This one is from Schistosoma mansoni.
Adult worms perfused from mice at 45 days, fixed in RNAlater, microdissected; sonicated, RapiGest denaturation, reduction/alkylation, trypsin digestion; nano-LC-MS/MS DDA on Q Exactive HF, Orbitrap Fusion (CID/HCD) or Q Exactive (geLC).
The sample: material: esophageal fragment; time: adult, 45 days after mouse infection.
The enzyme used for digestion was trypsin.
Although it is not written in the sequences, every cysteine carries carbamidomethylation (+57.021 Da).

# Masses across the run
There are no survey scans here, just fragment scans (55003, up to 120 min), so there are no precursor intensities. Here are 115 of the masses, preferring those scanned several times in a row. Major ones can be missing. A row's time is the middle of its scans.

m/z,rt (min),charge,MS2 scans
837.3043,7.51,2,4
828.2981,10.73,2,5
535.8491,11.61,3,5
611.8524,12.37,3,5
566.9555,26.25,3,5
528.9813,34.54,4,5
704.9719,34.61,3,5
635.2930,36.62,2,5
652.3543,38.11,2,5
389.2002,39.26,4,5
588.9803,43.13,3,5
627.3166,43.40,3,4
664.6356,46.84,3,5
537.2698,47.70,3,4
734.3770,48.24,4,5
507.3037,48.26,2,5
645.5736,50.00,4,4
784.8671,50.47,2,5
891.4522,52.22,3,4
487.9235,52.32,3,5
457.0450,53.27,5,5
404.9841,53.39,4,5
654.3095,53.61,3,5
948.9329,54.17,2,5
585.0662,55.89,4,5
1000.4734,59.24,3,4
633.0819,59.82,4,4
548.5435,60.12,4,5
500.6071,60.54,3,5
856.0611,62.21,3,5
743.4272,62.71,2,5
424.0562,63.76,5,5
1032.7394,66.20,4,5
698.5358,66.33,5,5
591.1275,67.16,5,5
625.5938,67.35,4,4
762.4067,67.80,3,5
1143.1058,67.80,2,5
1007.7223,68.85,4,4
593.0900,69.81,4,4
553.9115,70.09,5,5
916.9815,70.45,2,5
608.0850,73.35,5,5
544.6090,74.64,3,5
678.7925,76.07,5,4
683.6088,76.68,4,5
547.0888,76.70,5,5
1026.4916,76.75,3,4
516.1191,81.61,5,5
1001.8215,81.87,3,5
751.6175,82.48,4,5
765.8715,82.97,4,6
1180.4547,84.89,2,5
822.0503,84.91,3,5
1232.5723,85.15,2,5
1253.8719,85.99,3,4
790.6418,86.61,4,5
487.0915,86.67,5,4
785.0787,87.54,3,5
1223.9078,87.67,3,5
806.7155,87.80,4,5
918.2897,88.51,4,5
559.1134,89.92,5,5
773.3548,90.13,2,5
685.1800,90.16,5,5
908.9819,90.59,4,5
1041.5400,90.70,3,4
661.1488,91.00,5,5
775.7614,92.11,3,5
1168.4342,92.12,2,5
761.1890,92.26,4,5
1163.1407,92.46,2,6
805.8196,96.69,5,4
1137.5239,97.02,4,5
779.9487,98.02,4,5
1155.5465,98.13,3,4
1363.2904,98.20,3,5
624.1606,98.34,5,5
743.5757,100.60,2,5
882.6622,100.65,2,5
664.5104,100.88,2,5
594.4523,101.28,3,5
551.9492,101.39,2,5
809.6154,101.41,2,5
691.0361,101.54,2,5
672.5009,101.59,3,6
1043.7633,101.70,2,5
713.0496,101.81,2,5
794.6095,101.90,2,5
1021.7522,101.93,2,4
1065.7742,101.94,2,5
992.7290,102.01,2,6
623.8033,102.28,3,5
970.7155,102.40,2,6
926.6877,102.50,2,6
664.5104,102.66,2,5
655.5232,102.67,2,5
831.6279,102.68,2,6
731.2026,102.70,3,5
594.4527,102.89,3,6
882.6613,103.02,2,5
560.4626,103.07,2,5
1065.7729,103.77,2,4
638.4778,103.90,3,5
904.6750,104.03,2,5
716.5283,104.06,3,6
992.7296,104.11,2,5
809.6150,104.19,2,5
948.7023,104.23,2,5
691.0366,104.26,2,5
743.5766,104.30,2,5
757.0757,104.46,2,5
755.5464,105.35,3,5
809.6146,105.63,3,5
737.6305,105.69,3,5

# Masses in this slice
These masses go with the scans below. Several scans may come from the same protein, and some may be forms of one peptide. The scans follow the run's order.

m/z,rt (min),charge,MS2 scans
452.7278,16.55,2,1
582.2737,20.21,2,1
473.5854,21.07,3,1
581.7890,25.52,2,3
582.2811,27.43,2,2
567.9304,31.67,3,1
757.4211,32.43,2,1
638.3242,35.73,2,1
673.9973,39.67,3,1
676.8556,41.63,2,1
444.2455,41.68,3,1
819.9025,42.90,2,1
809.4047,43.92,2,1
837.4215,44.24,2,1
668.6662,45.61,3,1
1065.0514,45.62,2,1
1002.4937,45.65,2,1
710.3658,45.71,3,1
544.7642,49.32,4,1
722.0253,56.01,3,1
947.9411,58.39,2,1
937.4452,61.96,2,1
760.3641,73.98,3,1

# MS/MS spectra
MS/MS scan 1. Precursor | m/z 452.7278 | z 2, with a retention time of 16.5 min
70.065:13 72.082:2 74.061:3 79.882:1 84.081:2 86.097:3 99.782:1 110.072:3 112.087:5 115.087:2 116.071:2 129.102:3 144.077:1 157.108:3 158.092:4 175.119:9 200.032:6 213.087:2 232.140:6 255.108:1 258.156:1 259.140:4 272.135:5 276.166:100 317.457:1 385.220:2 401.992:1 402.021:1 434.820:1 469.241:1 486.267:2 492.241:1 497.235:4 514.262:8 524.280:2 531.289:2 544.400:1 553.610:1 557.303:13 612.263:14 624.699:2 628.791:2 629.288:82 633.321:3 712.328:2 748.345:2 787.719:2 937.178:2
Sequence: RDLEDTR - very strong
Protein: Paramyosin (A0A3Q0KIP4)
Fragment assignments:
70.065 13 unassigned
72.082 2 unassigned
74.061 3 Imm-T
79.882 1 unassigned
84.081 2 unassigned
86.097 3 Imm-L/I
99.782 1 unassigned
110.072 3 unassigned
112.087 5 Imm-R-NH3
115.087 2 unassigned
116.071 2 unassigned
129.102 3 unassigned
144.077 1 unassigned
157.108 3 y1-H2O
158.092 4 y1-NH3
175.119 9 y1
200.032 6 unassigned
213.087 2 unassigned
232.140 6 unassigned
255.108 1 b2-NH3
258.156 1 y2-H2O
259.140 4 y2-NH3
272.135 5 b2
276.166 100 y2
317.457 1 unassigned
385.220 2 b3
401.992 1 unassigned
402.021 1 unassigned
434.820 1 unassigned
469.241 1 unassigned
486.267 2 a4
492.241 1 unassigned
497.235 4 b4-NH3
514.262 8 b4
524.280 2 unassigned
531.289 2 unassigned
544.400 1 unassigned
553.610 1 unassigned
557.303 13 unassigned
612.263 14 b5-NH3
624.699 2 unassigned
628.791 2 unassigned
629.288 82 b5
633.321 3 y5
712.328 2 b6-H2O
748.345 2 y6
787.719 2 unassigned
937.178 2 unassigned

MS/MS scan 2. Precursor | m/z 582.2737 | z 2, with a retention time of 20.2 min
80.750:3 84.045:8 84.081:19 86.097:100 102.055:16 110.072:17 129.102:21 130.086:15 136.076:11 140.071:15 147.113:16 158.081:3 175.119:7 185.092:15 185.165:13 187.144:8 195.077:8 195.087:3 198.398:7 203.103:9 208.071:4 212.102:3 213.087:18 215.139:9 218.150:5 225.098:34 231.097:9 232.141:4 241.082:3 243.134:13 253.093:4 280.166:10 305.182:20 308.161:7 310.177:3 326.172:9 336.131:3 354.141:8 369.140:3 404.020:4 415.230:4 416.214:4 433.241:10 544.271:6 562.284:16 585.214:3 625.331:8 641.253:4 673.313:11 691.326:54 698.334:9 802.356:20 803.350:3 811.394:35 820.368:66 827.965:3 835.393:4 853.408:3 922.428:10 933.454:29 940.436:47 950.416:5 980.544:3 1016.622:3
Sequence: ETLEEEQSAK - very strong
Protein: Paramyosin (A0A3Q0KIP4)
Fragment assignments:
80.750 3 unassigned
84.045 8 Imm-E-H2O
84.081 19 Imm-K-NH3
86.097 100 Imm-L/I
102.055 16 a1
110.072 17 unassigned
129.102 21 y1-H2O
130.086 15 y1-NH3
136.076 11 unassigned
140.071 15 unassigned
147.113 16 y1
158.081 3 unassigned
175.119 7 unassigned
185.092 15 unassigned
185.165 13 unassigned
187.144 8 int TL-CO
195.077 8 unassigned
195.087 3 unassigned
198.398 7 unassigned
203.103 9 a2
208.071 4 unassigned
212.102 3 unassigned
213.087 18 b2-H2O
215.139 9 int TL
218.150 5 y2
225.098 34 unassigned
231.097 9 b2
232.141 4 unassigned
241.082 3 unassigned
243.134 13 int LE
253.093 4 unassigned
280.166 10 unassigned
305.182 20 y3
308.161 7 unassigned
310.177 3 unassigned
326.172 9 b3-H2O
336.131 3 unassigned
354.141 8 unassigned
369.140 3 unassigned
404.020 4 unassigned
415.230 4 y4-H2O
416.214 4 y4-NH3
433.241 10 y4
544.271 6 y5-H2O
562.284 16 y5
585.214 3 unassigned
625.331 8 unassigned
641.253 4 unassigned
673.313 11 y6-H2O
691.326 54 y6
698.334 9 unassigned
802.356 20 y7-H2O
803.350 3 unassigned
811.394 35 unassigned
820.368 66 y7
827.965 3 unassigned
835.393 4 unassigned
853.408 3 unassigned
922.428 10 unassigned
933.454 29 y8
940.436 47 unassigned
950.416 5 unassigned
980.544 3 unassigned
1016.622 3 unassigned

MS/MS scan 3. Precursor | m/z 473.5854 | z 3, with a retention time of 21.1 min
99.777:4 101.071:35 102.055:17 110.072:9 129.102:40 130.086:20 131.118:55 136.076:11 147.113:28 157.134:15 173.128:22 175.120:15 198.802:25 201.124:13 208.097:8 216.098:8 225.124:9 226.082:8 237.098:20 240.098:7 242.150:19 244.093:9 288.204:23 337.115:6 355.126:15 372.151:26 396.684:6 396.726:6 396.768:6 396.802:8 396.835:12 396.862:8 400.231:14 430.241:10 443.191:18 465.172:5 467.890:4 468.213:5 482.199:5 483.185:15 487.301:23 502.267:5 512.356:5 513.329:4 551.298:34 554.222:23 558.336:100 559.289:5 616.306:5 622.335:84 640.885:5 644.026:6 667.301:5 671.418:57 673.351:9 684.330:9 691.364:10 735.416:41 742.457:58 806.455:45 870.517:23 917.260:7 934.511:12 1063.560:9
Sequence: LQNEQAIATM[+15.9949]RK - very strong
Protein: Paramyosin (A0A3Q0KIP4)
Fragment assignments:
99.777 4 unassigned
101.071 35 Imm-Q
102.055 17 Imm-E
110.072 9 unassigned
129.102 40 y1-H2O
130.086 20 y1-NH3
131.118 55 unassigned
136.076 11 unassigned
147.113 28 y1
157.134 15 unassigned
173.128 22 unassigned
175.120 15 unassigned
198.802 25 unassigned
201.124 13 unassigned
208.097 8 unassigned
216.098 8 unassigned
225.124 9 b2-NH3
226.082 8 unassigned
237.098 20 unassigned
240.098 7 unassigned
242.150 19 b2
244.093 9 unassigned
288.204 23 unassigned
337.115 6 unassigned
355.126 15 unassigned
372.151 26 int QNE
396.684 6 unassigned
396.726 6 unassigned
396.768 6 unassigned
396.802 8 unassigned
396.835 12 unassigned
396.862 8 unassigned
400.231 14 unassigned
430.241 10 unassigned
443.191 18 int NEQA
465.172 5 unassigned
467.890 4 unassigned
468.213 5 b4-NH3
482.199 5 unassigned
483.185 15 unassigned
487.301 23 y4-CH4SO
502.267 5 unassigned
512.356 5 unassigned
513.329 4 unassigned
551.298 34 y4
554.222 23 unassigned
558.336 100 y5-CH4SO
559.289 5 unassigned
616.306 5 unassigned
622.335 84 y5
640.885 5 unassigned
644.026 6 unassigned
667.301 5 b6-NH3
671.418 57 y6-CH4SO
673.351 9 unassigned
684.330 9 b6
691.364 10 unassigned
735.416 41 y6
742.457 58 y7-CH4SO
806.455 45 y7
870.517 23 y8-CH4SO
917.260 7 unassigned
934.511 12 y8
1063.560 9 y9

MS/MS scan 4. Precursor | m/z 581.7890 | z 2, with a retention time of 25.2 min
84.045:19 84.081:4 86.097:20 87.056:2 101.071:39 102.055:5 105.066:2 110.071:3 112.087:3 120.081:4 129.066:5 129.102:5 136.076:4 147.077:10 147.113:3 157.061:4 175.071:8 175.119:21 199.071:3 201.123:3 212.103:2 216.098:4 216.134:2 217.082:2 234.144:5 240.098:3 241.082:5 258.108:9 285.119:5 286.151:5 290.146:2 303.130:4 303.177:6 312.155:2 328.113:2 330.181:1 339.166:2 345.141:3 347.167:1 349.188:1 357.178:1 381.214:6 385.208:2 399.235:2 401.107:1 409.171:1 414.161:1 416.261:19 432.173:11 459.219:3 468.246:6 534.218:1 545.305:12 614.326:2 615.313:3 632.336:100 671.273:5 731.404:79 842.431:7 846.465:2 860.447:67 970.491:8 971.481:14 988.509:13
Sequence: SSQEVSELQR - very strong
Protein: Paramyosin (A0A3Q0KIP4)
Fragment assignments:
84.045 19 Imm-E-H2O
84.081 4 unassigned
86.097 20 Imm-L/I
87.056 2 unassigned
101.071 39 Imm-Q
102.055 5 Imm-E
105.066 2 unassigned
110.071 3 unassigned
112.087 3 Imm-R-NH3
120.081 4 unassigned
129.066 5 unassigned
129.102 5 unassigned
136.076 4 unassigned
147.077 10 a2
147.113 3 unassigned
157.061 4 b2-H2O
175.071 8 b2
175.119 21 y1
199.071 3 int SE-H2O
201.123 3 unassigned
212.103 2 unassigned
216.098 4 int SQ
216.134 2 unassigned
217.082 2 int SE
234.144 5 unassigned
240.098 3 int QE-H2O
241.082 5 unassigned
258.108 9 int QE
285.119 5 b3-H2O
286.151 5 y2-NH3
290.146 2 unassigned
303.130 4 b3
303.177 6 y2
312.155 2 unassigned
328.113 2 unassigned
330.181 1 unassigned
339.166 2 int QEV-H2O
345.141 3 int SQE
347.167 1 unassigned
349.188 1 unassigned
357.178 1 int QEV
381.214 6 unassigned
385.208 2 unassigned
399.235 2 y3-NH3
401.107 1 unassigned
409.171 1 unassigned
414.161 1 b4-H2O
416.261 19 y3
432.173 11 b4
459.219 3 unassigned
468.246 6 unassigned
534.218 1 unassigned
545.305 12 y4
614.326 2 y5-H2O
615.313 3 y5-NH3
632.336 100 y5
671.273 5 unassigned
731.404 79 y6
842.431 7 y7-H2O
846.465 2 unassigned
860.447 67 y7
970.491 8 y8-H2O
971.481 14 y8-NH3
988.509 13 y8

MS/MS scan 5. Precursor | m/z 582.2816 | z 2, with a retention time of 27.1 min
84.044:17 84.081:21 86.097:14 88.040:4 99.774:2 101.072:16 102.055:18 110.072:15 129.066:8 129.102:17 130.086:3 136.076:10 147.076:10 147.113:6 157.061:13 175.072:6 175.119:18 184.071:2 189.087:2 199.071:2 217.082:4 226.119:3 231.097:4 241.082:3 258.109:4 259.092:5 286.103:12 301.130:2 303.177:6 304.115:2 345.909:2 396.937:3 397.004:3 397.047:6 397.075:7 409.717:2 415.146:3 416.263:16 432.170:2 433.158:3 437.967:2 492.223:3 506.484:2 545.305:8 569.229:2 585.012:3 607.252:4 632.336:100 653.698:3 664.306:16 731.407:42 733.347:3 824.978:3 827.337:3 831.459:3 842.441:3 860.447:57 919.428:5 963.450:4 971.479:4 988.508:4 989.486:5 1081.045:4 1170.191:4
Relative to scan 4, this peptide measures about 0.99 Da heavier. Shared peaks include scan 4's b2, y1, y2, y3, y4, y5, y6 and y7. Moved by the same mass: that scan's b3 to 304.115, b4 to 433.158, y8 to 989.486.
Sequence: SSQ[+0.9840]EVSELQR - very strong
Protein: Paramyosin (A0A3Q0KIP4)
Fragment assignments:
84.044 17 Imm-E-H2O
84.081 21 unassigned
86.097 14 Imm-L/I
88.040 4 unassigned
99.774 2 unassigned
101.072 16 Imm-Q
102.055 18 Imm-E
110.072 15 unassigned
129.066 8 unassigned
129.102 17 unassigned
130.086 3 unassigned
136.076 10 unassigned
147.076 10 a2
147.113 6 unassigned
157.061 13 b2-H2O
175.072 6 b2
175.119 18 y1
184.071 2 unassigned
189.087 2 int SQ[+0.9840]-CO
199.071 2 int SQ[+0.9840]-H2O
217.082 4 int SQ[+0.9840]
226.119 3 unassigned
231.097 4 int Q[+0.9840]E-CO
241.082 3 int Q[+0.9840]E-H2O
258.109 4 unassigned
259.092 5 int Q[+0.9840]E
286.103 12 b3-H2O
301.130 2 unassigned
303.177 6 y2
304.115 2 b3
345.909 2 unassigned
396.937 3 unassigned
397.004 3 unassigned
397.047 6 unassigned
397.075 7 unassigned
409.717 2 unassigned
415.146 3 b4-H2O
416.263 16 y3
432.170 2 unassigned
433.158 3 b4
437.967 2 unassigned
492.223 3 unassigned
506.484 2 unassigned
545.305 8 y4
569.229 2 unassigned
585.012 3 unassigned
607.252 4 unassigned
632.336 100 y5
653.698 3 unassigned
664.306 16 unassigned
731.407 42 y6
733.347 3 unassigned
824.978 3 unassigned
827.337 3 unassigned
831.459 3 unassigned
842.441 3 y7-H2O
860.447 57 y7
919.428 5 unassigned
963.450 4 unassigned
971.479 4 y8-H2O
988.508 4 unassigned
989.486 5 y8
1081.045 4 unassigned
1170.191 4 unassigned

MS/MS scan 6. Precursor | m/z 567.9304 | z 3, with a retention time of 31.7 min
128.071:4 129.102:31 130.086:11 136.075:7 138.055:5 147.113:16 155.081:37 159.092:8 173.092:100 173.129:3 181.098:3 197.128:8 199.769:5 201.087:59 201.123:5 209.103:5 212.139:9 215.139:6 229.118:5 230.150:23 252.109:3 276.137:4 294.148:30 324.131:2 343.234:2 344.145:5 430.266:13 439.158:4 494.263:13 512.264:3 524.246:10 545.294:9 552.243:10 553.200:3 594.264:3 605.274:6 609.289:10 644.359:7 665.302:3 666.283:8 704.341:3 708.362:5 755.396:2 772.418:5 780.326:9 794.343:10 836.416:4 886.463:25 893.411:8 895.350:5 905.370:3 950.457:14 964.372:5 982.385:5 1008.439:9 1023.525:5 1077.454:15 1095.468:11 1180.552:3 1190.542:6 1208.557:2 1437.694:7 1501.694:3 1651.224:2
Sequence: AELDDAHNQVDSIM[+15.9949]K - very strong
Protein: Paramyosin (A0A3Q0KIP4)
Fragment assignments:
128.071 4 unassigned
129.102 31 y1-H2O
130.086 11 y1-NH3
136.075 7 unassigned
138.055 5 unassigned
147.113 16 y1
155.081 37 unassigned
159.092 8 unassigned
173.092 100 a2
173.129 3 unassigned
181.098 3 unassigned
197.128 8 unassigned
199.769 5 unassigned
201.087 59 b2
201.123 5 unassigned
209.103 5 unassigned
212.139 9 unassigned
215.139 6 unassigned
229.118 5 unassigned
230.150 23 y2-CH4SO
252.109 3 unassigned
276.137 4 y2-H2O
294.148 30 y2
324.131 2 int DAH
343.234 2 y3-CH4SO
344.145 5 int LDD
430.266 13 y4-CH4SO
439.158 4 int DDAH
494.263 13 y4
512.264 3 unassigned
524.246 10 unassigned
545.294 9 y5-CH4SO
552.243 10 unassigned
553.200 3 unassigned
594.264 3 unassigned
605.274 6 unassigned
609.289 10 y5
644.359 7 y6-CH4SO
665.302 3 unassigned
666.283 8 unassigned
704.341 3 unassigned
708.362 5 y6
755.396 2 unassigned
772.418 5 y7-CH4SO
780.326 9 unassigned
794.343 10 unassigned
836.416 4 y7
886.463 25 y8-CH4SO
893.411 8 unassigned
895.350 5 unassigned
905.370 3 unassigned
950.457 14 y8
964.372 5 unassigned
982.385 5 unassigned
1008.439 9 unassigned
1023.525 5 y9-CH4SO
1077.454 15 unassigned
1095.468 11 unassigned
1180.552 3 unassigned
1190.542 6 unassigned
1208.557 2 unassigned
1437.694 7 y13-CH4SO
1501.694 3 y13
1651.224 2 unassigned

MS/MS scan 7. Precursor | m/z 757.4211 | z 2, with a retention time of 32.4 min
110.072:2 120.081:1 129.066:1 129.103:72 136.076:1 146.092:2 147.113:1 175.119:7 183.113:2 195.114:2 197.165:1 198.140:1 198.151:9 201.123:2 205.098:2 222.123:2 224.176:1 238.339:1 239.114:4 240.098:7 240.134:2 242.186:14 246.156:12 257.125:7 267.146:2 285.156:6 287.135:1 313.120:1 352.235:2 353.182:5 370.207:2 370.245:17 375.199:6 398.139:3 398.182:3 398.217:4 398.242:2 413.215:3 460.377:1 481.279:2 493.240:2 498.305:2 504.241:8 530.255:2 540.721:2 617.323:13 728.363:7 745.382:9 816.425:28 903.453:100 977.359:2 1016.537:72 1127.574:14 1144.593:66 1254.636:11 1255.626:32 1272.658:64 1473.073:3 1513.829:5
Sequence: IKQQLSAQLEEAR - very strong
Protein: Paramyosin (A0A3Q0KIP4)
Fragment assignments:
110.072 2 unassigned
120.081 1 unassigned
129.066 1 unassigned
129.103 72 unassigned
136.076 1 unassigned
146.092 2 unassigned
147.113 1 unassigned
175.119 7 y1
183.113 2 int LS-H2O
195.114 2 unassigned
197.165 1 unassigned
198.140 1 unassigned
198.151 9 unassigned
201.123 2 int LS
205.098 2 unassigned
222.123 2 unassigned
224.176 1 b2-H2O
238.339 1 unassigned
239.114 4 unassigned
240.098 7 unassigned
240.134 2 unassigned
242.186 14 b2
246.156 12 y2
257.125 7 int QQ
267.146 2 unassigned
285.156 6 unassigned
287.135 1 int SAQ
313.120 1 unassigned
352.235 2 b3-H2O
353.182 5 unassigned
370.207 2 int QQL
370.245 17 b3
375.199 6 y3
398.139 3 unassigned
398.182 3 unassigned
398.217 4 unassigned
398.242 2 unassigned
413.215 3 unassigned
460.377 1 unassigned
481.279 2 b4-NH3
493.240 2 unassigned
498.305 2 b4
504.241 8 y4
530.255 2 unassigned
540.721 2 unassigned
617.323 13 y5
728.363 7 y6-NH3
745.382 9 y6
816.425 28 y7
903.453 100 y8
977.359 2 unassigned
1016.537 72 y9
1127.574 14 y10-NH3
1144.593 66 y10
1254.636 11 y11-H2O
1255.626 32 y11-NH3
1272.658 64 y11
1473.073 3 unassigned
1513.829 5 precursor

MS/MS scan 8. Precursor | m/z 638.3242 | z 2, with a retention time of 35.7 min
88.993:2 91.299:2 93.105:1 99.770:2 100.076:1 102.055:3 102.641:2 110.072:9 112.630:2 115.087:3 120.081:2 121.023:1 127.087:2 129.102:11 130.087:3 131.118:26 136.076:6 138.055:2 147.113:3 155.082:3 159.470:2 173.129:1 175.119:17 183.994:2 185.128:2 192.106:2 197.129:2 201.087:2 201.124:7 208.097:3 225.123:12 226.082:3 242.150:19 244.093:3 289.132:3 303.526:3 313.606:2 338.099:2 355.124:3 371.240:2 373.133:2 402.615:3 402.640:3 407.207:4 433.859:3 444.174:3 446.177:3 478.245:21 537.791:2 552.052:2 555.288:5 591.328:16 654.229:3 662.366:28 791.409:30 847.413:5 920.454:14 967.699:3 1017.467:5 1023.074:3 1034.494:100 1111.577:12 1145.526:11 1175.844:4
Relative to scan 3, the neutral mass is about 143.10 Da lighter. The peaks in common include scan 3's b2. Shifted by that mass: scan 3's y8 to 791.409 (y7 here), y9 to 920.454 (y8 here).
Sequence: LQNEQ[+0.9840]AIATMR - very strong
Protein: Paramyosin (A0A3Q0KIP4)
Fragment assignments:
88.993 2 unassigned
91.299 2 unassigned
93.105 1 unassigned
99.770 2 unassigned
100.076 1 unassigned
102.055 3 Imm-E
102.641 2 unassigned
110.072 9 unassigned
112.630 2 unassigned
115.087 3 unassigned
120.081 2 unassigned
121.023 1 unassigned
127.087 2 unassigned
129.102 11 unassigned
130.087 3 unassigned
131.118 26 unassigned
136.076 6 unassigned
138.055 2 unassigned
147.113 3 unassigned
155.082 3 unassigned
159.470 2 unassigned
173.129 1 unassigned
175.119 17 y1
183.994 2 unassigned
185.128 2 int AI
192.106 2 unassigned
197.129 2 unassigned
201.087 2 int Q[+0.9840]A
201.124 7 unassigned
208.097 3 unassigned
225.123 12 b2-NH3
226.082 3 int NE-H2O
242.150 19 b2
244.093 3 int NE
289.132 3 y2-NH3
303.526 3 unassigned
313.606 2 unassigned
338.099 2 unassigned
355.124 3 int NEQ[+0.9840]-H2O
371.240 2 unassigned
373.133 2 int NEQ[+0.9840]
402.615 3 unassigned
402.640 3 unassigned
407.207 4 y3
433.859 3 unassigned
444.174 3 int NEQ[+0.9840]A
446.177 3 unassigned
478.245 21 y4
537.791 2 unassigned
552.052 2 unassigned
555.288 5 unassigned
591.328 16 y5
654.229 3 unassigned
662.366 28 y6
791.409 30 y7
847.413 5 unassigned
920.454 14 y8
967.699 3 unassigned
1017.467 5 y9-NH3
1023.074 3 unassigned
1034.494 100 y9
1111.577 12 unassigned
1145.526 11 y10-NH3
1175.844 4 unassigned

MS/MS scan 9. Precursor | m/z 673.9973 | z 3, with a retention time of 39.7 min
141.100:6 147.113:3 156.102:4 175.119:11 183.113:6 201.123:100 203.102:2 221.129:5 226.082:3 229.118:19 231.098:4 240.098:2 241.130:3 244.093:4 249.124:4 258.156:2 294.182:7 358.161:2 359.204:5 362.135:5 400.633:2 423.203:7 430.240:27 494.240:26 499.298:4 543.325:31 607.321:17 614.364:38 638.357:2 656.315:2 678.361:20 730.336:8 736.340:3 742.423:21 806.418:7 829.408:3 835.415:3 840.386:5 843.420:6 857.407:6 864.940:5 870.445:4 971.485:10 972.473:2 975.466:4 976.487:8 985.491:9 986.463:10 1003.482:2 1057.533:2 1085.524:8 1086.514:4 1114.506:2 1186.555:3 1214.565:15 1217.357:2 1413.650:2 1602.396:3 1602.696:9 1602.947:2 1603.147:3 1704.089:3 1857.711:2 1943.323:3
Sequence: DLEDTRLQNEQAIATM[+15.9949]R - very strong
Protein: Paramyosin (A0A3Q0KIP4)
Fragment assignments:
141.100 6 unassigned
147.113 3 unassigned
156.102 4 unassigned
175.119 11 y1
183.113 6 unassigned
201.123 100 a2
203.102 2 y3-H2O++
221.129 5 unassigned
226.082 3 int NE-H2O
229.118 19 b2
231.098 4 unassigned
240.098 2 unassigned
241.130 3 unassigned
244.093 4 int NE
249.124 4 unassigned
258.156 2 y2-CH4SO
294.182 7 unassigned
358.161 2 b3
359.204 5 y3-CH4SO
362.135 5 unassigned
400.633 2 unassigned
423.203 7 y3
430.240 27 y4-CH4SO
494.240 26 y4
499.298 4 int TRLQ
543.325 31 y5-CH4SO
607.321 17 y5
614.364 38 y6-CH4SO
638.357 2 unassigned
656.315 2 unassigned
678.361 20 y6
730.336 8 b6
736.340 3 unassigned
742.423 21 y7-CH4SO
806.418 7 y7
829.408 3 unassigned
835.415 3 unassigned
840.386 5 unassigned
843.420 6 b7
857.407 6 unassigned
864.940 5 unassigned
870.445 4 unassigned
971.485 10 b8
972.473 2 unassigned
975.466 4 unassigned
976.487 8 unassigned
985.491 9 unassigned
986.463 10 unassigned
1003.482 2 unassigned
1057.533 2 a9
1085.524 8 b9
1086.514 4 unassigned
1114.506 2 unassigned
1186.555 3 unassigned
1214.565 15 b10
1217.357 2 unassigned
1413.650 2 b12
1602.396 3 unassigned
1602.696 9 unassigned
1602.947 2 unassigned
1603.147 3 unassigned
1704.089 3 unassigned
1857.711 2 unassigned
1943.323 3 unassigned

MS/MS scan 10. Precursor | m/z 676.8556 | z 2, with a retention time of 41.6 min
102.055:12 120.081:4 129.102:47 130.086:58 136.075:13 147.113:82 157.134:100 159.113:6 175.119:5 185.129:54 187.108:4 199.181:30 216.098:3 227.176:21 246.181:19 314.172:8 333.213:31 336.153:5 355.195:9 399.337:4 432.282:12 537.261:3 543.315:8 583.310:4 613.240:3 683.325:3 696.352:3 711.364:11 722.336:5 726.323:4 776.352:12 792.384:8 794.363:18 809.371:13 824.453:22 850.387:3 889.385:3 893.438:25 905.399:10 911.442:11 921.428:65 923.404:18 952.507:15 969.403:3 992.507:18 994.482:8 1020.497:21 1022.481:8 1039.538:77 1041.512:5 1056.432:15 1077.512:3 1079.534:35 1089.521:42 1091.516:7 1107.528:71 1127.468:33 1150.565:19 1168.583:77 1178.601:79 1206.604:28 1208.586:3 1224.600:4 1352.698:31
Sequence: ALESQLQEVSVK, carrying a sodium ion in place of a proton (+21.982 Da) at an undetermined site - strong
Protein: Paramyosin (A0A3Q0KIP4)
Fragment assignments:
102.055 12 Imm-E
120.081 4 unassigned
129.102 47 y1-H2O
130.086 58 y1-NH3
136.075 13 unassigned
147.113 82 y1
157.134 100 a2
159.113 6 int VS-CO
175.119 5 unassigned
185.129 54 b2
187.108 4 int VS
199.181 30 unassigned
216.098 3 int SQ
227.176 21 unassigned
246.181 19 y2
314.172 8 b3
333.213 31 y3
336.153 5 unassigned
355.195 9 unassigned
399.337 4 unassigned
432.282 12 y4
537.261 3 unassigned
543.315 8 unassigned
583.310 4 y5
613.240 3 unassigned
683.325 3 unassigned
696.352 3 unassigned
711.364 11 y6
722.336 5 unassigned
726.323 4 unassigned
776.352 12 unassigned
792.384 8 unassigned
794.363 18 unassigned
809.371 13 unassigned
824.453 22 y7
850.387 3 unassigned
889.385 3 unassigned
893.438 25 a8
905.399 10 unassigned
911.442 11 unassigned
921.428 65 b8
923.404 18 unassigned
952.507 15 y8
969.403 3 unassigned
992.507 18 a9
994.482 8 unassigned
1020.497 21 b9
1022.481 8 unassigned
1039.538 77 y9
1041.512 5 unassigned
1056.432 15 unassigned
1077.512 3 unassigned
1079.534 35 a10
1089.521 42 b10-H2O
1091.516 7 unassigned
1107.528 71 b10
1127.468 33 unassigned
1150.565 19 y10-H2O
1168.583 77 y10
1178.601 79 a11
1206.604 28 b11
1208.586 3 unassigned
1224.600 4 unassigned
1352.698 31 precursor

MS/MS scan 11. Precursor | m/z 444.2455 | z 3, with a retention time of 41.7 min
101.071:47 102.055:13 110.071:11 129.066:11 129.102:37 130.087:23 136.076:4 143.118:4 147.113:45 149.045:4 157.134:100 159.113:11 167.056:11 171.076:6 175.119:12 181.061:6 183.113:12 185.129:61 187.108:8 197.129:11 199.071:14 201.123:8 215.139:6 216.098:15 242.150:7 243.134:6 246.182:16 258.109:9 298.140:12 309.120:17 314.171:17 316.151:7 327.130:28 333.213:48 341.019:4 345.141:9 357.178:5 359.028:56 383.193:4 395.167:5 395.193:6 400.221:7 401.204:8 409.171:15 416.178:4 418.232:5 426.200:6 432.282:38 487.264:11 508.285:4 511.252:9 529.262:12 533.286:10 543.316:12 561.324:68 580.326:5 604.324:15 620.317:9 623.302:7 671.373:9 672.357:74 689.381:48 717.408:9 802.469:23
Against scan 10, the neutral mass is about 21.98 Da lighter. Recurring here: that scan's b2, b3, y1, y2, y3 and y4. Shifted by that mass: scan 10's y5 to 561.324, y6 to 689.381, y7 to 802.469.
Sequence: ALESQLQEVSVK - very strong
Protein: Paramyosin (A0A3Q0KIP4)
Fragment assignments:
101.071 47 Imm-Q
102.055 13 Imm-E
110.071 11 unassigned
129.066 11 unassigned
129.102 37 y1-H2O
130.087 23 y1-NH3
136.076 4 unassigned
143.118 4 unassigned
147.113 45 y1
149.045 4 unassigned
157.134 100 a2
159.113 11 int VS-CO
167.056 11 unassigned
171.076 6 unassigned
175.119 12 unassigned
181.061 6 unassigned
183.113 12 unassigned
185.129 61 b2
187.108 8 int VS
197.129 11 unassigned
199.071 14 unassigned
201.123 8 unassigned
215.139 6 int LE-CO
216.098 15 int SQ
242.150 7 int QL
243.134 6 int LE
246.182 16 y2
258.109 9 int QE
298.140 12 int EVS-H2O
309.120 17 unassigned
314.171 17 b3
316.151 7 int EVS
327.130 28 int ESQ-H2O
333.213 48 y3
341.019 4 unassigned
345.141 9 int ESQ
357.178 5 int QEV
359.028 56 unassigned
383.193 4 b4-H2O
395.167 5 unassigned
395.193 6 unassigned
400.221 7 unassigned
401.204 8 b4
409.171 15 unassigned
416.178 4 unassigned
418.232 5 unassigned
426.200 6 unassigned
432.282 38 y4
487.264 11 unassigned
508.285 4 unassigned
511.252 9 b5-H2O
529.262 12 b5
533.286 10 unassigned
543.316 12 y5-H2O
561.324 68 y5
580.326 5 unassigned
604.324 15 unassigned
620.317 9 unassigned
623.302 7 unassigned
671.373 9 y6-H2O
672.357 74 y6-NH3
689.381 48 y6
717.408 9 unassigned
802.469 23 y7

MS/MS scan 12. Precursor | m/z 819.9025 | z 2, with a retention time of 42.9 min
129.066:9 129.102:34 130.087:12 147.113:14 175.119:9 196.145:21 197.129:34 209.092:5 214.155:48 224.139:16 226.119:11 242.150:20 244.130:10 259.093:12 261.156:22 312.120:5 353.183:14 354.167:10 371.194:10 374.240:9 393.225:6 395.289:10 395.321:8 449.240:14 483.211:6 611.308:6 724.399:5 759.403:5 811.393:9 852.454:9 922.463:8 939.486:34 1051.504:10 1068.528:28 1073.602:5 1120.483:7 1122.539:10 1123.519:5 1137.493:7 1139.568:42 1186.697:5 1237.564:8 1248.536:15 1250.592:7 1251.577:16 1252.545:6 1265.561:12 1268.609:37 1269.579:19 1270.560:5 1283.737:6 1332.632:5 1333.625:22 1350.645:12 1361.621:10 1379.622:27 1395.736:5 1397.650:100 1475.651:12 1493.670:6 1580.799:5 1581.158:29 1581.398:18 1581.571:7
Sequence: no reliable match

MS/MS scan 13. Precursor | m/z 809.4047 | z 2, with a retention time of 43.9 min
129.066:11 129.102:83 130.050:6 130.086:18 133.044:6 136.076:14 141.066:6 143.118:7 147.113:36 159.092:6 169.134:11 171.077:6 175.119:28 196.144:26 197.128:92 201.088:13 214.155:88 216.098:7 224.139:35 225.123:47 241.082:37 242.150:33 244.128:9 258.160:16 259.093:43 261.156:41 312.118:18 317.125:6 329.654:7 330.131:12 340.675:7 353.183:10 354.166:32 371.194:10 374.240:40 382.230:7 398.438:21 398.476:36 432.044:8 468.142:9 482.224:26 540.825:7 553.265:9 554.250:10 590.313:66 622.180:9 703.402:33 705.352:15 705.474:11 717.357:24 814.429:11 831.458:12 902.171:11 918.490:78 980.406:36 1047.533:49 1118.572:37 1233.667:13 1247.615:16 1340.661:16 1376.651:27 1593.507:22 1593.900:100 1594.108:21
Sequence: QLEEAESQLSQ[+0.9840]LNK - very strong
Protein: Paramyosin (A0A3Q0KIP4)
Fragment assignments:
129.066 11 unassigned
129.102 83 y1-H2O
130.050 6 unassigned
130.086 18 y1-NH3
133.044 6 unassigned
136.076 14 unassigned
141.066 6 unassigned
143.118 7 unassigned
147.113 36 y1
159.092 6 unassigned
169.134 11 unassigned
171.077 6 unassigned
175.119 28 unassigned
196.144 26 unassigned
197.128 92 unassigned
201.088 13 int EA
214.155 88 a2
216.098 7 int SQ
224.139 35 b2-H2O
225.123 47 b2-NH3
241.082 37 int EE-H2O
242.150 33 b2
244.128 9 y2-NH3
258.160 16 unassigned
259.093 43 int EE
261.156 41 y2
312.118 18 int EEA-H2O
317.125 6 unassigned
329.654 7 unassigned
330.131 12 int EEA
340.675 7 unassigned
353.183 10 b3-H2O
354.166 32 b3-NH3
371.194 10 b3
374.240 40 y3
382.230 7 unassigned
398.438 21 unassigned
398.476 36 unassigned
432.044 8 unassigned
468.142 9 unassigned
482.224 26 b4-H2O
540.825 7 unassigned
553.265 9 b5-H2O
554.250 10 b5-NH3
590.313 66 y5
622.180 9 unassigned
703.402 33 y6
705.352 15 unassigned
705.474 11 unassigned
717.357 24 unassigned
814.429 11 y7-NH3
831.458 12 y7
902.171 11 unassigned
918.490 78 y8
980.406 36 unassigned
1047.533 49 y9
1118.572 37 y10
1233.667 13 unassigned
1247.615 16 y11
1340.661 16 unassigned
1376.651 27 y12
1593.507 22 unassigned
1593.900 100 unassigned
1594.108 21 unassigned

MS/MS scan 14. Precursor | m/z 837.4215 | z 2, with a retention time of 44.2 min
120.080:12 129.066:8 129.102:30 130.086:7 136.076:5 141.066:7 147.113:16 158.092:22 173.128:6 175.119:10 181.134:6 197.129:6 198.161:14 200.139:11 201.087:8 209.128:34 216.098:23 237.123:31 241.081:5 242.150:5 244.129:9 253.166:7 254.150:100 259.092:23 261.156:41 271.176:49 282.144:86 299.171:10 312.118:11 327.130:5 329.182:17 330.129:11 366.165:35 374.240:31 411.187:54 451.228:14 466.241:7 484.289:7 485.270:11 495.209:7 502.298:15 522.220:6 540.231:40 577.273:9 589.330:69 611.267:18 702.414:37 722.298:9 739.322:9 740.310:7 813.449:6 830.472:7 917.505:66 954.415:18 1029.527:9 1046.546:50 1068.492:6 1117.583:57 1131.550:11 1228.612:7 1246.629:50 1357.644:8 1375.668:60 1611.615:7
Sequence: no reliable match

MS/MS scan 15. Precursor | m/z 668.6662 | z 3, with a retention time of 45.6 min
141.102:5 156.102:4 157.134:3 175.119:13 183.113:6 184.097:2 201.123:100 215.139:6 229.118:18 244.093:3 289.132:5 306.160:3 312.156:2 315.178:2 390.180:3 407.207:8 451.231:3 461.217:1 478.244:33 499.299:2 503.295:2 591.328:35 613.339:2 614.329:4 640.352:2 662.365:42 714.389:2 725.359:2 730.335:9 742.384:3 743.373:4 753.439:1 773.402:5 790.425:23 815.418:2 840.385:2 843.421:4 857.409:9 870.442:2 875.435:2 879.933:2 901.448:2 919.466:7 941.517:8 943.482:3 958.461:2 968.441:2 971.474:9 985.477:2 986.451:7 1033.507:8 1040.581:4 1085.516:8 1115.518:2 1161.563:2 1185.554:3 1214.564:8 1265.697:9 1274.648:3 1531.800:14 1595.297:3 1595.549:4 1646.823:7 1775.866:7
Relative to scan 9, this peptide measures about 15.99 Da lighter. Shared peaks include scan 9's b2, b6, b7, b8, b9, b10 and y1. Shifted by that mass: that scan's y3 to 407.207, y4 to 478.244, y5 to 591.328, y6 to 662.365, y7 to 790.425.
Sequence: DLEDTRLQNEQAIATMR - very strong
Protein: Paramyosin (A0A3Q0KIP4)
Fragment assignments:
141.102 5 unassigned
156.102 4 unassigned
157.134 3 unassigned
175.119 13 y1
183.113 6 unassigned
184.097 2 unassigned
201.123 100 a2
215.139 6 unassigned
229.118 18 b2
244.093 3 int NE
289.132 5 y2-NH3
306.160 3 y2
312.156 2 unassigned
315.178 2 unassigned
390.180 3 y3-NH3
407.207 8 y3
451.231 3 y8-H2O++
461.217 1 y4-NH3
478.244 33 y4
499.299 2 int TRLQ
503.295 2 unassigned
591.328 35 y5
613.339 2 unassigned
614.329 4 unassigned
640.352 2 unassigned
662.365 42 y6
714.389 2 unassigned
725.359 2 unassigned
730.335 9 b6
742.384 3 unassigned
743.373 4 unassigned
753.439 1 unassigned
773.402 5 y7-NH3
790.425 23 y7
815.418 2 unassigned
840.385 2 unassigned
843.421 4 b7
857.409 9 unassigned
870.442 2 unassigned
875.435 2 unassigned
879.933 2 y15-NH3++
901.448 2 y8-H2O
919.466 7 y8
941.517 8 unassigned
943.482 3 a8
958.461 2 unassigned
968.441 2 unassigned
971.474 9 b8
985.477 2 unassigned
986.451 7 unassigned
1033.507 8 y9
1040.581 4 unassigned
1085.516 8 b9
1115.518 2 unassigned
1161.563 2 y10
1185.554 3 unassigned
1214.564 8 b10
1265.697 9 unassigned
1274.648 3 y11
1531.800 14 y13
1595.297 3 unassigned
1595.549 4 unassigned
1646.823 7 y14
1775.866 7 y15

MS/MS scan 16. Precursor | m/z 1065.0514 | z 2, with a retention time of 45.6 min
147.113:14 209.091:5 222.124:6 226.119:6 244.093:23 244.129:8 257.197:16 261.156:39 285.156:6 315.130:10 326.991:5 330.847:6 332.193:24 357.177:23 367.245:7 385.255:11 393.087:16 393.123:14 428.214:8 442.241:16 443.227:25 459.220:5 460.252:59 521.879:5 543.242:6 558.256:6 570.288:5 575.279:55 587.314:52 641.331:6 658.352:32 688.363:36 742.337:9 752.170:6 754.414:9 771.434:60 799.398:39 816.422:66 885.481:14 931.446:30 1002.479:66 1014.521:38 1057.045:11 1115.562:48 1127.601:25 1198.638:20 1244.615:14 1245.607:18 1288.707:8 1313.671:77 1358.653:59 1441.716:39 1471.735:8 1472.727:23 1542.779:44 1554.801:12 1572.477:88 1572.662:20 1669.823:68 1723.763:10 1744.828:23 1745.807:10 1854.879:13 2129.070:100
Sequence: KKQSDAINELADQLDQANK - strong
Protein: Paramyosin (A0A3Q0KIP4)
Fragment assignments:
147.113 14 y1
209.091 5 unassigned
222.124 6 unassigned
226.119 6 unassigned
244.093 23 int NE
244.129 8 y2-NH3
257.197 16 b2
261.156 39 y2
285.156 6 unassigned
315.130 10 int ADQ
326.991 5 unassigned
330.847 6 unassigned
332.193 24 y3
357.177 23 int INE
367.245 7 b3-H2O
385.255 11 b3
393.087 16 unassigned
393.123 14 unassigned
428.214 8 int AINE
442.241 16 y4-H2O
443.227 25 y4-NH3
459.220 5 int KQSD
460.252 59 y4
521.879 5 unassigned
543.242 6 unassigned
558.256 6 y5-NH3
570.288 5 b5-NH3
575.279 55 y5
587.314 52 b5
641.331 6 b6-NH3
658.352 32 b6
688.363 36 y6
742.337 9 unassigned
752.170 6 unassigned
754.414 9 b7-NH3
771.434 60 b7
799.398 39 y7-NH3
816.422 66 y7
885.481 14 b8
931.446 30 y8
1002.479 66 y9
1014.521 38 b9
1057.045 11 unassigned
1115.562 48 y10
1127.601 25 b10
1198.638 20 b11
1244.615 14 y11
1245.607 18 unassigned
1288.707 8 unassigned
1313.671 77 b12
1358.653 59 y12
1441.716 39 b13
1471.735 8 y13
1472.727 23 unassigned
1542.779 44 y14
1554.801 12 b14
1572.477 88 unassigned
1572.662 20 unassigned
1669.823 68 b15
1723.763 10 unassigned
1744.828 23 y16
1745.807 10 unassigned
1854.879 13 y17-H2O
2129.070 100 precursor

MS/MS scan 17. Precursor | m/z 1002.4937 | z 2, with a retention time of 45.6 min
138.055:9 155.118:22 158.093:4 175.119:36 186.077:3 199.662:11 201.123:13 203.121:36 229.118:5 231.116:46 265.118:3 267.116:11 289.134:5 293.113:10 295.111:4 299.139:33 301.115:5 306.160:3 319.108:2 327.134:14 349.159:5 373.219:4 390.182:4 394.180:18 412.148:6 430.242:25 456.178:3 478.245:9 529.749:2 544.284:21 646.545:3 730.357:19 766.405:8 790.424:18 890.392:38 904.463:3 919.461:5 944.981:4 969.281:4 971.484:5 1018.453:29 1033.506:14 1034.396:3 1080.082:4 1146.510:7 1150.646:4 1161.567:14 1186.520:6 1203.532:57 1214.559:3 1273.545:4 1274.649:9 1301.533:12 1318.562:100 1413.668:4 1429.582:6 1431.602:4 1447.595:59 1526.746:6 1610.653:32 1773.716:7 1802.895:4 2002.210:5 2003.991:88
The same neutral mass as scan 15, at another charge and at about the same time. Shared peaks include that scan's y1, y2, y4, y7, y8, y9, y10 and y11.
Sequence: DLEDTRLQNEQAIATMR - very strong
Protein: Paramyosin (A0A3Q0KIP4)
Fragment assignments:
138.055 9 unassigned
155.118 22 unassigned
158.093 4 y1-NH3
175.119 36 y1
186.077 3 unassigned
199.662 11 unassigned
201.123 13 a2
203.121 36 unassigned
229.118 5 b2
231.116 46 unassigned
265.118 3 unassigned
267.116 11 unassigned
289.134 5 y2-NH3
293.113 10 unassigned
295.111 4 unassigned
299.139 33 unassigned
301.115 5 unassigned
306.160 3 y2
319.108 2 unassigned
327.134 14 unassigned
349.159 5 unassigned
373.219 4 unassigned
390.182 4 y3-NH3
394.180 18 unassigned
412.148 6 unassigned
430.242 25 unassigned
456.178 3 unassigned
478.245 9 y4
529.749 2 unassigned
544.284 21 unassigned
646.545 3 unassigned
730.357 19 unassigned
766.405 8 y13++
790.424 18 y7
890.392 38 unassigned
904.463 3 unassigned
919.461 5 y8
944.981 4 y16++
969.281 4 unassigned
971.484 5 b8
1018.453 29 unassigned
1033.506 14 y9
1034.396 3 unassigned
1080.082 4 unassigned
1146.510 7 unassigned
1150.646 4 unassigned
1161.567 14 y10
1186.520 6 unassigned
1203.532 57 unassigned
1214.559 3 b10
1273.545 4 unassigned
1274.649 9 y11
1301.533 12 unassigned
1318.562 100 unassigned
1413.668 4 b12
1429.582 6 unassigned
1431.602 4 unassigned
1447.595 59 unassigned
1526.746 6 b13
1610.653 32 unassigned
1773.716 7 unassigned
1802.895 4 unassigned
2002.210 5 unassigned
2003.991 88 precursor

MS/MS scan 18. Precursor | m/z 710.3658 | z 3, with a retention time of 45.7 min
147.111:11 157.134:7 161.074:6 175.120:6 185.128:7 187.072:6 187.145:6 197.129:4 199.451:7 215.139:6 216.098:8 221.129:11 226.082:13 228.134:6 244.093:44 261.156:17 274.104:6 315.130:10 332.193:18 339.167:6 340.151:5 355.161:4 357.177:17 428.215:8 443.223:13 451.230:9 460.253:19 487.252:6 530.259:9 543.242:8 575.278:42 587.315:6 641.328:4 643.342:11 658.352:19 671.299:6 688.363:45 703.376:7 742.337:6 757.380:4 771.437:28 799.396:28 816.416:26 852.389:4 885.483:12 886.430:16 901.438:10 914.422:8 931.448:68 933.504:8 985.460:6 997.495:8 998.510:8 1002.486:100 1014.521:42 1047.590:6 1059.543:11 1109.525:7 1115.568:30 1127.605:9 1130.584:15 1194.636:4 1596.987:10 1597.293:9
Same neutral mass as scan 16, at another charge and at about the same time. The peaks in common include that scan's y3, y4, y5, y6, y7, y8, y9 and y10.
Sequence: KKQSDAINELADQLDQANK - very strong
Protein: Paramyosin (A0A3Q0KIP4)
Fragment assignments:
147.111 11 y1
157.134 7 int AI-CO
161.074 6 unassigned
175.120 6 unassigned
185.128 7 int AI
187.072 6 int DA
187.145 6 unassigned
197.129 4 unassigned
199.451 7 unassigned
215.139 6 unassigned
216.098 8 int QS
221.129 11 unassigned
226.082 13 int NE-H2O
228.134 6 b4-NH3++
244.093 44 int NE
261.156 17 y2
274.104 6 int SDA
315.130 10 int ADQ
332.193 18 y3
339.167 6 int INE-H2O
340.151 5 unassigned
355.161 4 unassigned
357.177 17 int INE
428.215 8 int AINE
443.223 13 y4-NH3
451.230 9 unassigned
460.253 19 y4
487.252 6 unassigned
530.259 9 unassigned
543.242 8 unassigned
575.278 42 y5
587.315 6 b5
641.328 4 b6-NH3
643.342 11 unassigned
658.352 19 b6
671.299 6 unassigned
688.363 45 y6
703.376 7 unassigned
742.337 6 unassigned
757.380 4 unassigned
771.437 28 b7
799.396 28 y7-NH3
816.416 26 y7
852.389 4 unassigned
885.483 12 b8
886.430 16 unassigned
901.438 10 unassigned
914.422 8 y8-NH3
931.448 68 y8
933.504 8 unassigned
985.460 6 y9-NH3
997.495 8 b9-NH3
998.510 8 unassigned
1002.486 100 y9
1014.521 42 b9
1047.590 6 unassigned
1059.543 11 unassigned
1109.525 7 unassigned
1115.568 30 y10
1127.605 9 b10
1130.584 15 unassigned
1194.636 4 unassigned
1596.987 10 unassigned
1597.293 9 unassigned

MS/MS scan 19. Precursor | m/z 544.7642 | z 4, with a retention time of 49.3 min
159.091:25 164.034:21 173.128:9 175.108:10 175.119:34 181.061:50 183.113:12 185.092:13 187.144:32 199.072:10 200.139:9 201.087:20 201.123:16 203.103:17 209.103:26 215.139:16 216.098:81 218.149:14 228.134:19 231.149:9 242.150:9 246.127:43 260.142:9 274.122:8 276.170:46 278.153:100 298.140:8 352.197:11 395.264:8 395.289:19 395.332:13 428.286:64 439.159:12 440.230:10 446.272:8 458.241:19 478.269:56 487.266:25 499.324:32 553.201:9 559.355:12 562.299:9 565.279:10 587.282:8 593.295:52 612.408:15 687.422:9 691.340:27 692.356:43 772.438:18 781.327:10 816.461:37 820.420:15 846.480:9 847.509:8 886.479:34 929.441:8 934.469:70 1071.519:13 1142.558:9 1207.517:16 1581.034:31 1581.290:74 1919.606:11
Sequence: SQFKAELDDAHNQVDSIMK - very strong
Protein: Paramyosin (A0A3Q0KIP4)
Fragment assignments:
159.091 25 unassigned
164.034 21 unassigned
173.128 9 unassigned
175.108 10 unassigned
175.119 34 unassigned
181.061 50 unassigned
183.113 12 unassigned
185.092 13 unassigned
187.144 32 unassigned
199.072 10 b2-NH3
200.139 9 unassigned
201.087 20 unassigned
201.123 16 unassigned
203.103 17 unassigned
209.103 26 unassigned
215.139 16 unassigned
216.098 81 b2
218.149 14 unassigned
228.134 19 unassigned
231.149 9 unassigned
242.150 9 unassigned
246.127 43 unassigned
260.142 9 y2-H2O
274.122 8 unassigned
276.170 46 unassigned
278.153 100 y2
298.140 8 unassigned
352.197 11 unassigned
395.264 8 unassigned
395.289 19 unassigned
395.332 13 unassigned
428.286 64 unassigned
439.159 12 int DDAH
440.230 10 unassigned
446.272 8 unassigned
458.241 19 unassigned
478.269 56 y4
487.266 25 unassigned
499.324 32 unassigned
553.201 9 unassigned
559.355 12 unassigned
562.299 9 b5
565.279 10 unassigned
587.282 8 unassigned
593.295 52 y5
612.408 15 unassigned
687.422 9 unassigned
691.340 27 b6
692.356 43 y6
772.438 18 unassigned
781.327 10 unassigned
816.461 37 unassigned
820.420 15 y7
846.480 9 unassigned
847.509 8 unassigned
886.479 34 unassigned
929.441 8 unassigned
934.469 70 y8
1071.519 13 y9
1142.558 9 y10
1207.517 16 unassigned
1581.034 31 unassigned
1581.290 74 unassigned
1919.606 11 unassigned

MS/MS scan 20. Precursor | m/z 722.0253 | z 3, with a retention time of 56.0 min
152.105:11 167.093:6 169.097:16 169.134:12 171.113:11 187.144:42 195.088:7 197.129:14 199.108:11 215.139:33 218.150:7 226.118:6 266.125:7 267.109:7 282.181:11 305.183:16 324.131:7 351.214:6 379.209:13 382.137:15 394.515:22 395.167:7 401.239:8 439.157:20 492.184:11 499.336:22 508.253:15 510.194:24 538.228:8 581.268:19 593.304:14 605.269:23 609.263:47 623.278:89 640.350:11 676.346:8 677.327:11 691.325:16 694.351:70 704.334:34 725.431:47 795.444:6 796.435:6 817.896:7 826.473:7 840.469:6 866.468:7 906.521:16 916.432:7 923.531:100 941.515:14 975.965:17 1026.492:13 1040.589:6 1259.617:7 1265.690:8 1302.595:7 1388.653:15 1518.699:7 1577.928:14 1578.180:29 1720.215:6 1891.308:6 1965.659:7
Compared with scan 2, the neutral mass is about 1000.52 Da heavier. Recurring here: scan 2's y2, y3 and y6.
Sequence: LTSDLDSLRETLEEEQSAK - moderate
Protein: Paramyosin (A0A3Q0KIP4), if the peptide is right
Fragment assignments:
152.105 11 unassigned
167.093 6 unassigned
169.097 16 unassigned
169.134 12 unassigned
171.113 11 unassigned
187.144 42 a2
195.088 7 unassigned
197.129 14 b2-H2O
199.108 11 unassigned
215.139 33 b2
218.150 7 y2
226.118 6 unassigned
266.125 7 unassigned
267.109 7 unassigned
282.181 11 unassigned
305.183 16 y3
324.131 7 unassigned
351.214 6 unassigned
379.209 13 unassigned
382.137 15 unassigned
394.515 22 unassigned
395.167 7 unassigned
401.239 8 unassigned
439.157 20 unassigned
492.184 11 unassigned
499.336 22 unassigned
508.253 15 unassigned
510.194 24 unassigned
538.228 8 unassigned
581.268 19 unassigned
593.304 14 unassigned
605.269 23 unassigned
609.263 47 unassigned
623.278 89 unassigned
640.350 11 unassigned
676.346 8 unassigned
677.327 11 unassigned
691.325 16 y6
694.351 70 unassigned
704.334 34 unassigned
725.431 47 unassigned
795.444 6 unassigned
796.435 6 unassigned
817.896 7 y14++
826.473 7 unassigned
840.469 6 unassigned
866.468 7 unassigned
906.521 16 unassigned
916.432 7 y8-NH3
923.531 100 unassigned
941.515 14 unassigned
975.965 17 unassigned
1026.492 13 unassigned
1040.589 6 unassigned
1259.617 7 unassigned
1265.690 8 unassigned
1302.595 7 unassigned
1388.653 15 unassigned
1518.699 7 unassigned
1577.928 14 unassigned
1578.180 29 unassigned
1720.215 6 unassigned
1891.308 6 unassigned
1965.659 7 unassigned

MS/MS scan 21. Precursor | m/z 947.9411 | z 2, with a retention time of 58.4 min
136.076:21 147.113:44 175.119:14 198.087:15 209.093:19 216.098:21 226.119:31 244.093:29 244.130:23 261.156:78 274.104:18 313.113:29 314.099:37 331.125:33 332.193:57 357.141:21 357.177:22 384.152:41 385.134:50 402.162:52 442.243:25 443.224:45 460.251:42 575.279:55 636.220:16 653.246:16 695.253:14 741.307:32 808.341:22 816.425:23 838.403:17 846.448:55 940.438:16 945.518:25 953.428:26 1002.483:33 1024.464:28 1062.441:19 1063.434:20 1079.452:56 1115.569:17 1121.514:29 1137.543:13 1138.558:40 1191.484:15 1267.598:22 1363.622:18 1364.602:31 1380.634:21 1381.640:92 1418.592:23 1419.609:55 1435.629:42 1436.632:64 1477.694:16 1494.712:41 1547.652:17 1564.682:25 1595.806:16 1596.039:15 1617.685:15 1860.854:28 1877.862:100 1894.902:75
Against scan 18, this peptide measures about 234.21 Da lighter. Recurring here: that scan's y1, y2, y3, y4, y5 and y7.
Sequence: QSDAINELADQLDQANK plus a sodium ion in place of a proton (+21.982 Da), site not determined - strong
Protein: Paramyosin (A0A3Q0KIP4)
Fragment assignments:
136.076 21 unassigned
147.113 44 y1
175.119 14 unassigned
198.087 15 b2-H2O
209.093 19 unassigned
216.098 21 b2
226.119 31 unassigned
244.093 29 int NE
244.130 23 y2-NH3
261.156 78 y2
274.104 18 int SDA
313.113 29 b3-H2O
314.099 37 b3-NH3
331.125 33 b3
332.193 57 y3
357.141 21 unassigned
357.177 22 int INE
384.152 41 b4-H2O
385.134 50 b4-NH3
402.162 52 b4
442.243 25 y4-H2O
443.224 45 y4-NH3
460.251 42 y4
575.279 55 y5
636.220 16 unassigned
653.246 16 unassigned
695.253 14 unassigned
741.307 32 b7-NH3
808.341 22 unassigned
816.425 23 y7
838.403 17 unassigned
846.448 55 unassigned
940.438 16 unassigned
945.518 25 unassigned
953.428 26 y8
1002.483 33 unassigned
1024.464 28 y9
1062.441 19 b10-NH3
1063.434 20 unassigned
1079.452 56 b10
1115.569 17 unassigned
1121.514 29 unassigned
1137.543 13 y10
1138.558 40 unassigned
1191.484 15 unassigned
1267.598 22 unassigned
1363.622 18 y12-NH3
1364.602 31 unassigned
1380.634 21 y12
1381.640 92 unassigned
1418.592 23 b13-NH3
1419.609 55 unassigned
1435.629 42 b13
1436.632 64 b13 13C
1477.694 16 unassigned
1494.712 41 unassigned
1547.652 17 unassigned
1564.682 25 unassigned
1595.806 16 unassigned
1596.039 15 unassigned
1617.685 15 b15-NH3
1860.854 28 unassigned
1877.862 100 unassigned
1894.902 75 unassigned

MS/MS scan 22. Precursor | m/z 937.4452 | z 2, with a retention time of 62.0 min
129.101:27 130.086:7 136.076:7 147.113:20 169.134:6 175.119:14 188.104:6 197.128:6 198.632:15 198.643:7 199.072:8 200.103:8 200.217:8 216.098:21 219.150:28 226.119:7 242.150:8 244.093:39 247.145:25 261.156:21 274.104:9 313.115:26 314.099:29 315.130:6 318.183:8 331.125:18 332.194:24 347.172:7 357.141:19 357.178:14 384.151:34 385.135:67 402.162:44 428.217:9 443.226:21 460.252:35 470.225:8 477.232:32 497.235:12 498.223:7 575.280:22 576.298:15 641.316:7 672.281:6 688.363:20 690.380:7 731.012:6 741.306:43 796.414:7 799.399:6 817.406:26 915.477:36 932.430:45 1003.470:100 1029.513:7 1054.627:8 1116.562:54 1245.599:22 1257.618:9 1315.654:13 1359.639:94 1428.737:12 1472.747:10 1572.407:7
Against scan 21, this peptide measures about 20.99 Da lighter. The peaks in common include scan 21's b2, b3, b4, y1, y2, y3, y4 and y5. Shifted by that mass: scan 21's y8 to 932.430, y9 to 1003.470, y10 to 1116.562, y12 to 1359.639.
Sequence: QSDAINELADQ[+0.9840]LDQANK - very strong
Protein: Paramyosin (A0A3Q0KIP4)
Fragment assignments:
129.101 27 y1-H2O
130.086 7 y1-NH3
136.076 7 unassigned
147.113 20 y1
169.134 6 unassigned
175.119 14 unassigned
188.104 6 a2
197.128 6 unassigned
198.632 15 unassigned
198.643 7 unassigned
199.072 8 b2-NH3
200.103 8 int QA
200.217 8 unassigned
216.098 21 b2
219.150 28 unassigned
226.119 7 unassigned
242.150 8 unassigned
244.093 39 int NE
247.145 25 unassigned
261.156 21 y2
274.104 9 int SDA
313.115 26 b3-H2O
314.099 29 b3-NH3
315.130 6 int DQA
318.183 8 unassigned
331.125 18 b3
332.194 24 y3
347.172 7 unassigned
357.141 19 unassigned
357.178 14 int INE
384.151 34 b4-H2O
385.135 67 b4-NH3
402.162 44 b4
428.217 9 int AINE
443.226 21 y4-NH3
460.252 35 y4
470.225 8 unassigned
477.232 32 unassigned
497.235 12 b5-H2O
498.223 7 b5-NH3
575.280 22 y5
576.298 15 unassigned
641.316 7 unassigned
672.281 6 unassigned
688.363 20 y6
690.380 7 unassigned
731.012 6 unassigned
741.306 43 b7-NH3
796.414 7 unassigned
799.399 6 y7-H2O
817.406 26 y7
915.477 36 unassigned
932.430 45 y8
1003.470 100 y9
1029.513 7 unassigned
1054.627 8 unassigned
1116.562 54 y10
1245.599 22 y11
1257.618 9 unassigned
1315.654 13 unassigned
1359.639 94 y12
1428.737 12 unassigned
1472.747 10 unassigned
1572.407 7 unassigned

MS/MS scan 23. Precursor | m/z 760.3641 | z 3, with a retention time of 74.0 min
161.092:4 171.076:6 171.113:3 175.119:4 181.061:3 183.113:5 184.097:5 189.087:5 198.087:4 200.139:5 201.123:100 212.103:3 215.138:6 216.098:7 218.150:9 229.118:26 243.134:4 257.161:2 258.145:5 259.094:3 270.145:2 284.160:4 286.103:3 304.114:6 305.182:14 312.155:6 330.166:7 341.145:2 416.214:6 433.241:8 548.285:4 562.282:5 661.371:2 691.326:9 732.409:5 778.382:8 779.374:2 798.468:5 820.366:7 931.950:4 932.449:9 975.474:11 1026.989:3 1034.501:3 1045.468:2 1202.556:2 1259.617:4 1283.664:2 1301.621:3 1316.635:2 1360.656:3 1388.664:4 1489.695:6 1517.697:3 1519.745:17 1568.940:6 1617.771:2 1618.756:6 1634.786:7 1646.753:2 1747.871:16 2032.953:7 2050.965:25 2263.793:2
Against scan 2, this peptide measures about 1115.54 Da heavier. The peaks in common include scan 2's y2, y3, y4, y5, y6 and y7.
Sequence: N[+0.9840]LTSDLDSLRETLEEEQSAK - strong
Protein: Paramyosin (A0A3Q0KIP4)
Fragment assignments:
161.092 4 int TS-CO
171.076 6 int TS-H2O
171.113 3 unassigned
175.119 4 unassigned
181.061 3 unassigned
183.113 5 unassigned
184.097 5 unassigned
189.087 5 int TS
198.087 4 int QS-H2O
200.139 5 y2-H2O
201.123 100 a2
212.103 3 unassigned
215.138 6 int LT
216.098 7 int QS
218.150 9 y2
229.118 26 b2
243.134 4 int LE
257.161 2 unassigned
258.145 5 unassigned
259.094 3 int EE
270.145 2 unassigned
284.160 4 unassigned
286.103 3 int TSD-H2O
304.114 6 int TSD
305.182 14 y3
312.155 6 b3-H2O
330.166 7 b3
341.145 2 unassigned
416.214 6 y4-NH3
433.241 8 y4
548.285 4 unassigned
562.282 5 y5
661.371 2 unassigned
691.326 9 y6
732.409 5 unassigned
778.382 8 unassigned
779.374 2 unassigned
798.468 5 unassigned
820.366 7 y7
931.950 4 y16++
932.449 9 y16++ 13C
975.474 11 y17++
1026.989 3 unassigned
1034.501 3 y9
1045.468 2 unassigned
1202.556 2 unassigned
1259.617 4 unassigned
1283.664 2 unassigned
1301.621 3 y11-H2O
1316.635 2 unassigned
1360.656 3 unassigned
1388.664 4 unassigned
1489.695 6 unassigned
1517.697 3 unassigned
1519.745 17 unassigned
1568.940 6 unassigned
1617.771 2 y14-NH3
1618.756 6 unassigned
1634.786 7 y14
1646.753 2 unassigned
1747.871 16 y15
2032.953 7 y18-H2O
2050.965 25 y18
2263.793 2 unassigned

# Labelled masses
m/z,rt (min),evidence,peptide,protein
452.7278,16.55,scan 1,RDLEDTR,Paramyosin (A0A3Q0KIP4)
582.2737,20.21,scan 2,ETLEEEQSAK,Paramyosin (A0A3Q0KIP4)
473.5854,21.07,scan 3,LQNEQAIATM[+15.9949]RK,Paramyosin (A0A3Q0KIP4)
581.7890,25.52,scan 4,SSQEVSELQR,Paramyosin (A0A3Q0KIP4)
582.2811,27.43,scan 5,SSQ[+0.9840]EVSELQR,Paramyosin (A0A3Q0KIP4)
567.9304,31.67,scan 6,AELDDAHNQVDSIM[+15.9949]K,Paramyosin (A0A3Q0KIP4)
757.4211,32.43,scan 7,IKQQLSAQLEEAR,Paramyosin (A0A3Q0KIP4)
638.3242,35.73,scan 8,LQNEQ[+0.9840]AIATMR,Paramyosin (A0A3Q0KIP4)
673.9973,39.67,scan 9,DLEDTRLQNEQAIATM[+15.9949]R,Paramyosin (A0A3Q0KIP4)
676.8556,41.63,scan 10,"ALESQLQEVSVK and a sodium ion in place of a proton (+21.982 Da), position not fixed by the fragments",Paramyosin (A0A3Q0KIP4)
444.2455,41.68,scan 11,ALESQLQEVSVK,Paramyosin (A0A3Q0KIP4)
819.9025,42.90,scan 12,not assigned,-
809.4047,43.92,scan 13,QLEEAESQLSQ[+0.9840]LNK,Paramyosin (A0A3Q0KIP4)
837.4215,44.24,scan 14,not assigned,-
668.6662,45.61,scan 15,DLEDTRLQNEQAIATMR,Paramyosin (A0A3Q0KIP4)
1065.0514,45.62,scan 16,KKQSDAINELADQLDQANK,Paramyosin (A0A3Q0KIP4)
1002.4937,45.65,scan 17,DLEDTRLQNEQAIATMR,Paramyosin (A0A3Q0KIP4)
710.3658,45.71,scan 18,KKQSDAINELADQLDQANK,Paramyosin (A0A3Q0KIP4)
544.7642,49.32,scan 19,SQFKAELDDAHNQVDSIMK,Paramyosin (A0A3Q0KIP4)
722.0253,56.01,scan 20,LTSDLDSLRETLEEEQSAK (uncertain),"Paramyosin (A0A3Q0KIP4), if the peptide is right"
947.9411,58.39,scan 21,QSDAINELADQLDQANK with a sodium ion in place of a proton (+21.982 Da) (unlocalised),Paramyosin (A0A3Q0KIP4)
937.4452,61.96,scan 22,QSDAINELADQ[+0.9840]LDQANK,Paramyosin (A0A3Q0KIP4)
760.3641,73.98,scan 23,N[+0.9840]LTSDLDSLRETLEEEQSAK,Paramyosin (A0A3Q0KIP4)

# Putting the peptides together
- Scans 1, 2, 3, 4, 5, 6, 7, 8, 9, 10, 11, 13, 15, 16, 17, 18, 19, 21, 22 and 23: 14 peptides of Paramyosin (A0A3Q0KIP4). These scans cover residues 1162-1198, 1208-1226, 1237-1248, 1266-1302 and 1321-1340 of its 1946 residues. Scan 20 may belong here too.